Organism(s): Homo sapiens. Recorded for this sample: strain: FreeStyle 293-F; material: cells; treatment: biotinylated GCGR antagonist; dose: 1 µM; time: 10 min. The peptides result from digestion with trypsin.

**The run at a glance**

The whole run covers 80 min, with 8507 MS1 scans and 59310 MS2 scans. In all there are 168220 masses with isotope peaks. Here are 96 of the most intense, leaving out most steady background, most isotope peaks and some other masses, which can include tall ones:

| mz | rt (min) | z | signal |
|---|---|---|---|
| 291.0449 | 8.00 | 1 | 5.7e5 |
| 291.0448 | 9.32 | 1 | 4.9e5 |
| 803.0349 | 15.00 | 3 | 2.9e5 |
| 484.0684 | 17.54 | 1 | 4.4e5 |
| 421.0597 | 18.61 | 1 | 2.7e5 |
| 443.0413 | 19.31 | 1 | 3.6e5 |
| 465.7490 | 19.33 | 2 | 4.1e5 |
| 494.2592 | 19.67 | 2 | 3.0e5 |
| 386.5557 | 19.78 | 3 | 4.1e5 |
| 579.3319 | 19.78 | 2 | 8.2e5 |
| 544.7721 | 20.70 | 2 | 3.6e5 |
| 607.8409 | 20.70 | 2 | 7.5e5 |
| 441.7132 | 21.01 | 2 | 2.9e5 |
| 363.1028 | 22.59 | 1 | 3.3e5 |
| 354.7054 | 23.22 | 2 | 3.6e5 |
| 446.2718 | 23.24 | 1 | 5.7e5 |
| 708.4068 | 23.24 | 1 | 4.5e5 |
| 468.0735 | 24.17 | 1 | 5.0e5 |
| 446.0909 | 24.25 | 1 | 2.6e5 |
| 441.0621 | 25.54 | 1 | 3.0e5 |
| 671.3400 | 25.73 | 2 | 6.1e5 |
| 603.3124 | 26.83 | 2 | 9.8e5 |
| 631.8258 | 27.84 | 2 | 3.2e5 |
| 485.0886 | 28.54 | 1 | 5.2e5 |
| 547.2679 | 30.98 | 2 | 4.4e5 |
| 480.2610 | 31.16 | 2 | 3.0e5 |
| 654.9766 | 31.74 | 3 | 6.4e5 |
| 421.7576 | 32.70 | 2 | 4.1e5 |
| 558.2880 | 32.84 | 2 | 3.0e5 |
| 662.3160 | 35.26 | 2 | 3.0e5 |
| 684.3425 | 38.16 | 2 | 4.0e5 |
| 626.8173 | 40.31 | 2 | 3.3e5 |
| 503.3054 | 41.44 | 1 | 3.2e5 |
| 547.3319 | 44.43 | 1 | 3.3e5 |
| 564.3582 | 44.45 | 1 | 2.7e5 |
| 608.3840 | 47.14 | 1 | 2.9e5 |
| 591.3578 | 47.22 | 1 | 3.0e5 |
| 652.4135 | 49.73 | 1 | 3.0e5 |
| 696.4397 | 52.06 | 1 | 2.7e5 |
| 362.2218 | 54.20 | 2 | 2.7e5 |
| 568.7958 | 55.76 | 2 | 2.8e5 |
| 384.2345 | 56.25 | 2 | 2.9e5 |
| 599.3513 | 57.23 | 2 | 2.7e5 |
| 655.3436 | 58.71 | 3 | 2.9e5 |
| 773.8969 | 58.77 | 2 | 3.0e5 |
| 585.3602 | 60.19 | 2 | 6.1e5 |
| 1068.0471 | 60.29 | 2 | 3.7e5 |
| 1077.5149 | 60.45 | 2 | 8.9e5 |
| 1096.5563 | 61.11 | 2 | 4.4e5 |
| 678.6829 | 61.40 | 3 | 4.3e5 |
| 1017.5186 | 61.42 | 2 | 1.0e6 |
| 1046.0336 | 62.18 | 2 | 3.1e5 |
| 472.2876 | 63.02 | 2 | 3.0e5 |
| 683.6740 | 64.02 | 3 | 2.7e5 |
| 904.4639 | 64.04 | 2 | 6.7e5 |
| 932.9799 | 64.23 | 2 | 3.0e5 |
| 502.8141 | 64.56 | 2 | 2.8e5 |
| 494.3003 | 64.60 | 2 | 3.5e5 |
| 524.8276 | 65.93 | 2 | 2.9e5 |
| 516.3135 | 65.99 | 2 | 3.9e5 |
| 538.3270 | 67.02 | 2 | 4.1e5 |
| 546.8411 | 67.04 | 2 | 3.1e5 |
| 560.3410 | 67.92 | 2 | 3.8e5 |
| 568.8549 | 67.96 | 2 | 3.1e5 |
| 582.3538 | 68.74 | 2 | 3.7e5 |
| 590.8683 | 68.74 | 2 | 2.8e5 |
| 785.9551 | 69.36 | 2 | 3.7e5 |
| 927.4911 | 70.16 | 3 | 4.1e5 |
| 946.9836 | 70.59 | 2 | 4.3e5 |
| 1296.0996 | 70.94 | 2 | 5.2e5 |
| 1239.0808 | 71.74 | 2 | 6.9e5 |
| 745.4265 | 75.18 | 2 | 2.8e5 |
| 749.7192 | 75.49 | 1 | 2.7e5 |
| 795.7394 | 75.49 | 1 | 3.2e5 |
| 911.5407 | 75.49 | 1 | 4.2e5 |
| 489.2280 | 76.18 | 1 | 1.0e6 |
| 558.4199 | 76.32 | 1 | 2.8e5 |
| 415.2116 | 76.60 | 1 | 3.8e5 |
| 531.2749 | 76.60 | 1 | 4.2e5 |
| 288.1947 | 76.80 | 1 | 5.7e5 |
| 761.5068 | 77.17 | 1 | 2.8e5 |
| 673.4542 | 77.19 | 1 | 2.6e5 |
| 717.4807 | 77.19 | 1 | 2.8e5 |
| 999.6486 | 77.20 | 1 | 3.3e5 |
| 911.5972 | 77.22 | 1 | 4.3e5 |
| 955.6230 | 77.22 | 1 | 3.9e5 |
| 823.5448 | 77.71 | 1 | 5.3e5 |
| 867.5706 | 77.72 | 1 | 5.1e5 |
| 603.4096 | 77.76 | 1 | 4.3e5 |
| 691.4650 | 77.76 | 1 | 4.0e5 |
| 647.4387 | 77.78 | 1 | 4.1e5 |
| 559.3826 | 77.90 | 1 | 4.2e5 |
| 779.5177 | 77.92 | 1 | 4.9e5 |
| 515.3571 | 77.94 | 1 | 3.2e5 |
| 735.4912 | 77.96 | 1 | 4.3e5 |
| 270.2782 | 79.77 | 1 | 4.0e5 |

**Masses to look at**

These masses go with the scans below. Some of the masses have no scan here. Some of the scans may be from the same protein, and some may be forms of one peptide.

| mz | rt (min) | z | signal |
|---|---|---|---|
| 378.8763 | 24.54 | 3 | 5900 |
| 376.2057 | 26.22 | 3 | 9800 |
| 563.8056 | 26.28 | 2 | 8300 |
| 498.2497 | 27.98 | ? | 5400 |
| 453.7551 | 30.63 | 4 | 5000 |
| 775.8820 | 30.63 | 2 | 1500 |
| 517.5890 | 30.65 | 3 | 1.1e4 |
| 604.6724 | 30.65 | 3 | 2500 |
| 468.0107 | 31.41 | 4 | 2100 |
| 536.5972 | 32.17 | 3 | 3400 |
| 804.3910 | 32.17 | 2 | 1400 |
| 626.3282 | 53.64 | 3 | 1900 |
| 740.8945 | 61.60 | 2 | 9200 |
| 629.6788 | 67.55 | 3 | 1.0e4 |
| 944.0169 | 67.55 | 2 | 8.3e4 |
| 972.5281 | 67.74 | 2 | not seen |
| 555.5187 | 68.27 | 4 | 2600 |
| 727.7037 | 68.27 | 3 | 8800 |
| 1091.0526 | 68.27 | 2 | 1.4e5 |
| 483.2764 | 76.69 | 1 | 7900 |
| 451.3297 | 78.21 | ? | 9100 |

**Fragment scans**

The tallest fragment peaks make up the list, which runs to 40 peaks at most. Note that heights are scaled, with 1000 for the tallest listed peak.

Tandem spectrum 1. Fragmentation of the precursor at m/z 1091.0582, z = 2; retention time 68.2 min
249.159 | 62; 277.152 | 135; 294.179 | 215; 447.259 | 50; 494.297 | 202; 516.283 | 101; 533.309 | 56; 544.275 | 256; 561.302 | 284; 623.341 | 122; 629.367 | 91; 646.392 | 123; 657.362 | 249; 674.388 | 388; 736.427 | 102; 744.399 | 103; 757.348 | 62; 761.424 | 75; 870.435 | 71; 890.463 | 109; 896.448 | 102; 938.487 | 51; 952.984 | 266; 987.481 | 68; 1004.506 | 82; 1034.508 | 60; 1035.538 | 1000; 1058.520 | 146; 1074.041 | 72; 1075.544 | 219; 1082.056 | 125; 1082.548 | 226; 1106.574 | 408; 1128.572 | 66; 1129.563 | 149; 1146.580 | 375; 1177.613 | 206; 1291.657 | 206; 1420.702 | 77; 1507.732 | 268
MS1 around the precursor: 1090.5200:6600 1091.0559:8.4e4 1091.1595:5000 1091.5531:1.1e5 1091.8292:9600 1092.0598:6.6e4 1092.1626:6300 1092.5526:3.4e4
Putative peptide: LYIGNLSENAAPSDLESIFK
Match probability: 0.99
From: Insulin-like growth factor 2 mRNA-binding protein 3 (IGF2BP3, O00425)
Fragment annotation: 249.159 is a2 | 277.152 is b2 | 294.179 is y2 | 447.259 is b4 | 494.297 is y4 | 533.309 is a5 | 544.275 is b5-NH3 | 561.302 is b5 | 623.341 is y5 | 646.392 is a6 | 657.362 is b6-NH3 | 674.388 is b6 | 736.427 is y6 | 744.399 is b7-NH3 | 761.424 is b7 | 890.463 is b8 | 896.448 is y17^2+ | 938.487 is y8 | 952.984 is y18^2+ | 987.481 is b9-NH3 | 1004.506 is b9 | 1034.508 is y19^2+ | 1035.538 is y9 | 1058.520 is b10-NH3 | 1075.544 is b10 | 1082.056 is prec-H2O^2+ | 1082.548 is prec-NH3^2+ | 1106.574 is y10 | 1128.572 is b11-H2O | 1129.563 is b11-NH3 | 1146.580 is b11 | 1177.613 is y11 | 1291.657 is y12 | 1420.702 is y13 | 1507.732 is y14

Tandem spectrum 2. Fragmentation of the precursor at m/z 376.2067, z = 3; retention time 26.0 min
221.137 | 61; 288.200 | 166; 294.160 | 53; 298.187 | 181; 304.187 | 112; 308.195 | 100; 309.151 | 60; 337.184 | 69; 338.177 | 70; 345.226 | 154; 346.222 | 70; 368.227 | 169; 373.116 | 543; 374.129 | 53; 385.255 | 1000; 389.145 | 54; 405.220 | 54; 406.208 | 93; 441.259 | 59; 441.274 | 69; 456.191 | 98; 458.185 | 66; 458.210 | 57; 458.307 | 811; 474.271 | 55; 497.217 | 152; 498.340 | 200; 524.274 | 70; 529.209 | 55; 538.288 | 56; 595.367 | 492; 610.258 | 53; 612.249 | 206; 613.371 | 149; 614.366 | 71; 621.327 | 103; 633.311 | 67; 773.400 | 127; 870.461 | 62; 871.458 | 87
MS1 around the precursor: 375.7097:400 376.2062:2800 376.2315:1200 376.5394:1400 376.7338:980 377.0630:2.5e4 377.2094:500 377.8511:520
Putative peptide: QKPC(+57.02)DLPLR
Match probability: 0.99
From: Insulin-like growth factor 2 mRNA-binding protein 3 (IGF2BP3, O00425)
Fragment annotation: 288.200 is y2 | 298.187 is y5-H2O^2+ | 337.184 is b3-NH3 | 368.227 is y3-NH3 | 373.116 is internal-PC(+57.02)D | 385.255 is y3 | 497.217 is b4-NH3 | 498.340 is y4 | 595.367 is y5-H2O | 612.249 is b5-NH3 | 613.371 is y5 | 773.400 is y6 | 870.461 is y7

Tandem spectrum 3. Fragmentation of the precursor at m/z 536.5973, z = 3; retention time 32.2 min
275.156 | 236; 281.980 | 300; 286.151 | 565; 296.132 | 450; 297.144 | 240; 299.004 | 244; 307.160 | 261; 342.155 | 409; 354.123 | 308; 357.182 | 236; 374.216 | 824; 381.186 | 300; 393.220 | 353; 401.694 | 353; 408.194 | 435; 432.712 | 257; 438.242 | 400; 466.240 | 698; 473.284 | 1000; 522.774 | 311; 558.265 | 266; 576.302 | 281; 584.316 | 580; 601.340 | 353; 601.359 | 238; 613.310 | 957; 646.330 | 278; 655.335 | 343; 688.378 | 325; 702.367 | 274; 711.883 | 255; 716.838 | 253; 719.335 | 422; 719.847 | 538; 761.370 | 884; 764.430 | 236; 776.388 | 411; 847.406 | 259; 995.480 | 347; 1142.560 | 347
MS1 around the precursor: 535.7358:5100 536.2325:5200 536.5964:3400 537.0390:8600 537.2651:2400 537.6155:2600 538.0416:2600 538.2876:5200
Putative peptide: (+57.02)-ITGHFYAC(+57.02)QVAQR
Match probability: 0.85
From: Insulin-like growth factor 2 mRNA-binding protein 3 (IGF2BP3, O00425)
Fragment annotation: 286.151 is y2-NH3 | 307.160 is b5^2+ | 342.155 is internal-GHF | 357.182 is y3-NH3 | 374.216 is y3 | 381.186 is y6^2+ | 408.194 is y7-NH3^2+ | 466.240 is b4 | 473.284 is y4 | 584.316 is y5-NH3 | 601.340 is y5 | 613.310 is b5 | 719.335 is y12^2+ | 761.370 is y6 | 776.388 is b6 | 847.406 is b7 | 995.480 is y8 | 1142.560 is y9

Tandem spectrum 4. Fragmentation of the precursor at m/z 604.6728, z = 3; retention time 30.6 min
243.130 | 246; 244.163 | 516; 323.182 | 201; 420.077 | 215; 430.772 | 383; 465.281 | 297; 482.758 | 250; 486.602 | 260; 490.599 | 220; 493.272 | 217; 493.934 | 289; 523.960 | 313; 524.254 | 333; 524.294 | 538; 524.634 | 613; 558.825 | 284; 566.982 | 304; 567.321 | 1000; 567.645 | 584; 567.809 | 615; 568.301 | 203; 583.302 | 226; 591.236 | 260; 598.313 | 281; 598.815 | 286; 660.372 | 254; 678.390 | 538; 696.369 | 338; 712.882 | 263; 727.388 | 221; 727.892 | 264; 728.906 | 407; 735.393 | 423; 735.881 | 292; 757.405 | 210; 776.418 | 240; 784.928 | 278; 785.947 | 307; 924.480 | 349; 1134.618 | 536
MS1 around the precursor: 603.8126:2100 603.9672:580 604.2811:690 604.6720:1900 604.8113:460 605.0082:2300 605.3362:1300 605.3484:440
Putative peptide: IELHGKPIEVEHSVPK
Match probability: 0.99
From: Insulin-like growth factor 2 mRNA-binding protein 3 (IGF2BP3, O00425)
Fragment annotation: 243.130 is b2 | 244.163 is y2 | 323.182 is internal-HGK | 465.281 is a4 | 493.272 is b4 | 523.960 is y14^3+ | 524.294 is y14^3+ iso1 | 558.825 is b10^2+ | 566.982 is y15^3+ | 567.321 is y5 | 567.809 is y10^2+ | 568.301 is internal-PIEVE | 660.372 is y12^2+ | 678.390 is b6 | 696.369 is y6 | 728.906 is y13^2+ | 735.393 is b13^2+ | 776.418 is b14-NH3^2+ | 784.928 is b14^2+ | 924.480 is y8 | 1134.618 is y10

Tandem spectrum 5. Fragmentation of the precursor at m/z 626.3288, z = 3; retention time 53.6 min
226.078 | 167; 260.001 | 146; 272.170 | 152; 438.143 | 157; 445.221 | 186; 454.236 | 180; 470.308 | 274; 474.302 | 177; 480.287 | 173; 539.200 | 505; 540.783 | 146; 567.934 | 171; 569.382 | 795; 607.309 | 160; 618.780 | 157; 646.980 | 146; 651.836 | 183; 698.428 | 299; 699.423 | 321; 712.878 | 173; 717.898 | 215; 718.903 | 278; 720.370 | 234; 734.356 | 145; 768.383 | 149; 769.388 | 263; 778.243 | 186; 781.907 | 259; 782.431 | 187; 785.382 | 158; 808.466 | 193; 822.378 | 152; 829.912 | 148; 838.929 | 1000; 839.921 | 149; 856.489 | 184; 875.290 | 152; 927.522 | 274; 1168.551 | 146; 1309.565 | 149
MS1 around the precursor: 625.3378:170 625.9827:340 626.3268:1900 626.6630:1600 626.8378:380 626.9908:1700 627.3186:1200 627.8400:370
Putative peptide: TVNELQNLSSAEVVVPR plus a sodium ion in place of a proton (+21.982 Da), site not determined
Match probability: 0.40
From: Insulin-like growth factor 2 mRNA-binding protein 3 (IGF2BP3, O00425), if the peptide is right
Fragment annotation: 272.170 is y2 | 470.308 is y4 | 569.382 is y5 | 698.428 is y6 | 781.907 is y14^2+ | 829.912 is y15-H2O^2+ | 838.929 is y15^2+ | 856.489 is y8

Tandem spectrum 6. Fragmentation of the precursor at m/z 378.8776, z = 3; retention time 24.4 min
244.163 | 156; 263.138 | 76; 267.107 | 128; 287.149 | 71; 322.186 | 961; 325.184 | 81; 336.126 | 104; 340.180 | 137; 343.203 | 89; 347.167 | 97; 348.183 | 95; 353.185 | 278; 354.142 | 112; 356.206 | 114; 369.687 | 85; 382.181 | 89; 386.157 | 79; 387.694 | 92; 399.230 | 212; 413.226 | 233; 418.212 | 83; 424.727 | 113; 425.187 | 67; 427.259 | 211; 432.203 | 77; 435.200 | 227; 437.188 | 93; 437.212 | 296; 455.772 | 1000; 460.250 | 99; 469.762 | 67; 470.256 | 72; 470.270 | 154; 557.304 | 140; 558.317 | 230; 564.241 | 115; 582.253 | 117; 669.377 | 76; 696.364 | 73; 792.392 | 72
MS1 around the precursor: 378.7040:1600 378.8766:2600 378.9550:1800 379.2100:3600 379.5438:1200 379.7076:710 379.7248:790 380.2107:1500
Putative peptide: PIEVEHSVPK
Match probability: 0.45
From: Insulin-like growth factor 2 mRNA-binding protein 3 (IGF2BP3, O00425), if the peptide is right
Fragment annotation: 244.163 is y2 | 340.180 is y6-NH3^2+ | 353.185 is b6^2+ | 387.694 is b7-H2O^2+ | 696.364 is y6 | 792.392 is b7

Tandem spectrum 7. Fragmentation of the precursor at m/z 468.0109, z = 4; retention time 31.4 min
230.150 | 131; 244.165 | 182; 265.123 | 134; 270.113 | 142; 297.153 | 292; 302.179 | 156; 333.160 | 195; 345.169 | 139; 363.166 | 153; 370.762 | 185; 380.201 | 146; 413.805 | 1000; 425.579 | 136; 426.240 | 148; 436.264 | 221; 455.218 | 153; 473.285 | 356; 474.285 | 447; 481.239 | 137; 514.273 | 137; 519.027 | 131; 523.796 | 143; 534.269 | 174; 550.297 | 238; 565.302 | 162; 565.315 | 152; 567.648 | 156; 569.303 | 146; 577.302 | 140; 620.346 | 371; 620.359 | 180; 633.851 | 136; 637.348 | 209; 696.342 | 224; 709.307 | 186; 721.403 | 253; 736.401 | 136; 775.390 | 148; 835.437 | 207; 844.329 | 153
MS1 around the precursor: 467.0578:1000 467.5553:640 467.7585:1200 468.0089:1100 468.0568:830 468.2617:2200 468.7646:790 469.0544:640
Putative peptide: unidentified

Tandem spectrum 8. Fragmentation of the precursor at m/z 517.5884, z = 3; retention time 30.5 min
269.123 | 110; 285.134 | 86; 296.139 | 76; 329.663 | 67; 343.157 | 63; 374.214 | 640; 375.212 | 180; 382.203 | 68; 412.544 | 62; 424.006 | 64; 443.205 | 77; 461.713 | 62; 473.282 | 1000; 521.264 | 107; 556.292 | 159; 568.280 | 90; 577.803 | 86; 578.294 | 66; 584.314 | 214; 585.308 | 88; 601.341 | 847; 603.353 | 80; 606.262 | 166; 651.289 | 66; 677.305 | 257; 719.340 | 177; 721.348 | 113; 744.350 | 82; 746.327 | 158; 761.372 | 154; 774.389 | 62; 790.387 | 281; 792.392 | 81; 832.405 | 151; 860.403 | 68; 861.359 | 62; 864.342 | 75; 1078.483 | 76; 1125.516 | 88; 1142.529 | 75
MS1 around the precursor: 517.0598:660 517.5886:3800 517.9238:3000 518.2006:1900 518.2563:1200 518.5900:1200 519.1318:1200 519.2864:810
Compared with scan 3, the neutral mass is about 57.03 Da lighter. Shared peaks include that scan's y3, y4, y5 and y6. Shifted by that mass: scan 3's b5 to 556.292, b7 to 790.387.
Putative peptide: ITGHFYAC(+57.02)QVAQR
Match probability: 0.99
From: Insulin-like growth factor 2 mRNA-binding protein 3 (IGF2BP3, O00425)
Fragment annotation: 285.134 is internal-HF | 374.214 is y3 | 443.205 is internal-TGHF | 473.282 is y4 | 556.292 is b5 | 584.314 is y5-NH3 | 601.341 is y5 | 719.340 is b6 | 744.350 is y6-NH3 | 761.372 is y6 | 790.387 is b7 | 832.405 is y7 | 1078.483 is b9 | 1125.516 is y9-NH3 | 1142.529 is y9

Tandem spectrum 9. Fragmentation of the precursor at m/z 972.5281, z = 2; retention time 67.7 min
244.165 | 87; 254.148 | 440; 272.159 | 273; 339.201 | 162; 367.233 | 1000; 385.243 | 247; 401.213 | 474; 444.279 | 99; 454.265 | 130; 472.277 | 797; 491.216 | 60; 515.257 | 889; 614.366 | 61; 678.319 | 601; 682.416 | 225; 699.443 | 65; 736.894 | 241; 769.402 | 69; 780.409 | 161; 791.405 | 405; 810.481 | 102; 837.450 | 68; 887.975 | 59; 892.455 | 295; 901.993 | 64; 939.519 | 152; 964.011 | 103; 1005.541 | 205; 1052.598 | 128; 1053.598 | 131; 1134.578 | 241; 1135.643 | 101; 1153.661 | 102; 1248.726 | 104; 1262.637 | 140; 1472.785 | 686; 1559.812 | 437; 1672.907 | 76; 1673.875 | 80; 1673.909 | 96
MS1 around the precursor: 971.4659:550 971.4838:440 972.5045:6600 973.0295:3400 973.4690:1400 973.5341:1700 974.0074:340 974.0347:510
Putative peptide: (+57.02)-ITISPLQELTLYNPER
Match probability: 0.70
From: Insulin-like growth factor 2 mRNA-binding protein 3 (IGF2BP3, O00425), if the peptide is right
Fragment annotation: 244.165 is a2 | 254.148 is b2-H2O | 272.159 is b2 | 339.201 is internal-PLQ | 367.233 is b3-H2O | 385.243 is b3 | 401.213 is y3 | 454.265 is b4-H2O | 472.277 is b4 | 515.257 is y4 | 678.319 is y5 | 682.416 is b6 | 736.894 is y12^2+ | 780.409 is y13^2+ | 791.405 is y6 | 810.481 is b7 | 892.455 is y7 | 939.519 is b8 | 964.011 is prec-NH3^2+ | 1005.541 is y8 | 1052.598 is b9 | 1053.598 is b9 iso1 | 1134.578 is y9 | 1135.643 is b10-H2O | 1153.661 is b10 | 1248.726 is b11-H2O | 1262.637 is y10 | 1472.785 is y12 | 1559.812 is y13 | 1672.907 is y14 | 1673.909 is y14 iso1

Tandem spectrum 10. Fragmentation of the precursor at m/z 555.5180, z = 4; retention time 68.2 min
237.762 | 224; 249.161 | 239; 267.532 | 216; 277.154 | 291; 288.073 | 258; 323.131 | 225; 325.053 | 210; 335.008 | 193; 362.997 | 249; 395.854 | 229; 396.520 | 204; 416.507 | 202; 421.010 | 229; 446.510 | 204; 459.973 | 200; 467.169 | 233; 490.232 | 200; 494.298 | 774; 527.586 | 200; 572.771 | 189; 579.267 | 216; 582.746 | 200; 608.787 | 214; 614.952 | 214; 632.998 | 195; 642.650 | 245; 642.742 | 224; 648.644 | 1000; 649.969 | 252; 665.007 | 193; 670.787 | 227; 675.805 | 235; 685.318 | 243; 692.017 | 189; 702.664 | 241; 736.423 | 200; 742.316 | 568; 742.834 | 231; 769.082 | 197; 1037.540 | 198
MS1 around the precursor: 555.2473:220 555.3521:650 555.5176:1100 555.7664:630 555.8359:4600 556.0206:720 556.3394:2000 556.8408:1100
Putative peptide: LYIGNLSENAAPSDLESIFK plus a calcium ion in place of two protons (+37.947 Da), site not determined
Match probability: 0.40
From: Insulin-like growth factor 2 mRNA-binding protein 3 (IGF2BP3, O00425), if the peptide is right
Fragment annotation: 249.161 is a2 | 277.154 is b2 | 494.298 is y4 | 572.771 is y10^2+ | 736.423 is y6

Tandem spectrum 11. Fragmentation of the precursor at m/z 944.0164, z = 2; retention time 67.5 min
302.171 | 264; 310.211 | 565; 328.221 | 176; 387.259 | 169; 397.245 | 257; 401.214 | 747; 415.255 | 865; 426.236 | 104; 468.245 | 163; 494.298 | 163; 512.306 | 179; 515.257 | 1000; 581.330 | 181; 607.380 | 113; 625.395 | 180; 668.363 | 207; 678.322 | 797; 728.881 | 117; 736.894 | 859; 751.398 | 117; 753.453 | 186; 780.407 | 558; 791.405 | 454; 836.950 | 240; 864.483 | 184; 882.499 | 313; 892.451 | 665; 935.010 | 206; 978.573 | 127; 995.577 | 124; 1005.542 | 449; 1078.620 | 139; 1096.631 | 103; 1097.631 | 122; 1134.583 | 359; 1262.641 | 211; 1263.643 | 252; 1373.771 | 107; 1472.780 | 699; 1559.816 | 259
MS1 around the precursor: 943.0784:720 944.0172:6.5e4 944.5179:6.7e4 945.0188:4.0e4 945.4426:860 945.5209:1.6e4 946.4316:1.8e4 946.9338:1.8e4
Putative peptide: ITISPLQELTLYNPER
Match probability: 0.99
From: Insulin-like growth factor 2 mRNA-binding protein 3 (IGF2BP3, O00425)
Fragment annotation: 302.171 is internal-TIS | 310.211 is b3-H2O | 328.221 is b3 | 387.259 is a4 | 397.245 is b4-H2O | 401.214 is y3 | 415.255 is b4 | 426.236 is internal-SPLQ | 468.245 is internal-PLQE | 494.298 is b5-H2O | 512.306 is b5 | 515.257 is y4 | 581.330 is internal-PLQEL | 607.380 is b6-H2O | 625.395 is b6 | 678.322 is y5 | 736.894 is y12^2+ | 753.453 is b7 | 780.407 is y13^2+ | 791.405 is y6 | 836.950 is y14^2+ | 864.483 is b8-H2O | 882.499 is b8 | 892.451 is y7 | 935.010 is prec-H2O^2+ | 995.577 is b9 | 1005.542 is y8 | 1078.620 is b10-H2O | 1096.631 is b10 | 1097.631 is b10 iso1 | 1134.583 is y9 | 1262.641 is y10 | 1263.643 is y10 iso1 | 1472.780 is y12 | 1559.816 is y13

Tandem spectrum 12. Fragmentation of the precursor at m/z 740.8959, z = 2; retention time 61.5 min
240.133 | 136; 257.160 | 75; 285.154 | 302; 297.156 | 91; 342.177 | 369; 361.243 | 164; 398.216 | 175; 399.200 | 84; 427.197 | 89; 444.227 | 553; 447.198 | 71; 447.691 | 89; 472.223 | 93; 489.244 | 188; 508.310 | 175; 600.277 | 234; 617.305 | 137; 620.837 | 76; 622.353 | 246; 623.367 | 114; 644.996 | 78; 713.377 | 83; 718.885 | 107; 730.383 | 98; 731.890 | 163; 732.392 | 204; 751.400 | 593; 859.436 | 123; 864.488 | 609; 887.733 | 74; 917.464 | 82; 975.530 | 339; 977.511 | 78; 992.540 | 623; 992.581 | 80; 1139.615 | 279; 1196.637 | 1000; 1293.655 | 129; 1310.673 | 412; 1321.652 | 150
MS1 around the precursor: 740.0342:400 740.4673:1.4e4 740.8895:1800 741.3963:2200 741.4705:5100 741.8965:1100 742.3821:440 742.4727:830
Putative peptide: (+57.02)-LNGFQLENFTLK
Match probability: 0.90
From: Insulin-like growth factor 2 mRNA-binding protein 3 (IGF2BP3, O00425)
Fragment annotation: 257.160 is a2 | 285.154 is b2 | 342.177 is b3 | 361.243 is y3 | 447.198 is internal-NGFQ | 472.223 is b4-NH3 | 489.244 is b4 | 508.310 is y4 | 600.277 is b5-NH3 | 617.305 is b5 | 622.353 is y5 | 730.383 is b6 | 731.890 is prec-H2O^2+ | 732.392 is prec-NH3^2+ | 751.400 is y6 | 859.436 is b7 | 864.488 is y7 | 975.530 is y8-NH3 | 992.540 is y8 | 1139.615 is y9 | 1196.637 is y10 | 1293.655 is y11-NH3 | 1310.673 is y11

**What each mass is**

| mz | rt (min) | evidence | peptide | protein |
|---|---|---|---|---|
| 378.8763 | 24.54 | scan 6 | PIEVEHSVPK (only a guess) | IGF2BP3, if the peptide is right |
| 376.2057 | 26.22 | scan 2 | QKPC(+57.02)DLPLR | IGF2BP3 |
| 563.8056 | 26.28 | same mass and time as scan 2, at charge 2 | QKPC(+57.02)DLPLR | IGF2BP3 |
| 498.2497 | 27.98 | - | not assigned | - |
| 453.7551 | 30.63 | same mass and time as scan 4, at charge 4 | IELHGKPIEVEHSVPK | IGF2BP3 |
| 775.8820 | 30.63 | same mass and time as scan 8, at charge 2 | ITGHFYAC(+57.02)QVAQR | IGF2BP3 |
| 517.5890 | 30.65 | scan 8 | ITGHFYAC(+57.02)QVAQR | IGF2BP3 |
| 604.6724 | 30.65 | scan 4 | IELHGKPIEVEHSVPK | IGF2BP3 |
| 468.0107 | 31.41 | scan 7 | not assigned | - |
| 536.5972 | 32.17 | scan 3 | (+57.02)-ITGHFYAC(+57.02)QVAQR | IGF2BP3 |
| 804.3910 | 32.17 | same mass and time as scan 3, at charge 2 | (+57.02)-ITGHFYAC(+57.02)QVAQR | IGF2BP3 |
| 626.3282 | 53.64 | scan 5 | TVNELQNLSSAEVVVPR + a sodium ion in place of a proton (+21.982 Da) (site open) (only a guess) | IGF2BP3, if the peptide is right |
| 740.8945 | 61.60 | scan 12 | (+57.02)-LNGFQLENFTLK | IGF2BP3 |
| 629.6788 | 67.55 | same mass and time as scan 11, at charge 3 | ITISPLQELTLYNPER | IGF2BP3 |
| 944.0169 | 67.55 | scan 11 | ITISPLQELTLYNPER | IGF2BP3 |
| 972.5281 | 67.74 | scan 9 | (+57.02)-ITISPLQELTLYNPER (uncertain) | IGF2BP3, if the peptide is right |
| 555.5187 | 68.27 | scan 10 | LYIGNLSENAAPSDLESIFK with a calcium ion in place of two protons (+37.947 Da); the site is not settled (only a guess) | IGF2BP3, if the peptide is right |
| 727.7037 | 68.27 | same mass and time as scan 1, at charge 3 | LYIGNLSENAAPSDLESIFK | IGF2BP3 |
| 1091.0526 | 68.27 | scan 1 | LYIGNLSENAAPSDLESIFK | IGF2BP3 |
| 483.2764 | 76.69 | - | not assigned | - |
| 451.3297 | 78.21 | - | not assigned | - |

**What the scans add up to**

- Scans 1, 2, 3, 4, 8, 11 and 12: 6 peptides of Insulin-like growth factor 2 mRNA-binding protein 3 (IGF2BP3, O00425). These scans cover residues 4-23, 61-76, 139-150, 191-199, 310-325 and 539-551 of its 579 residues. Scans 5, 6, 9 and 10 may belong here too.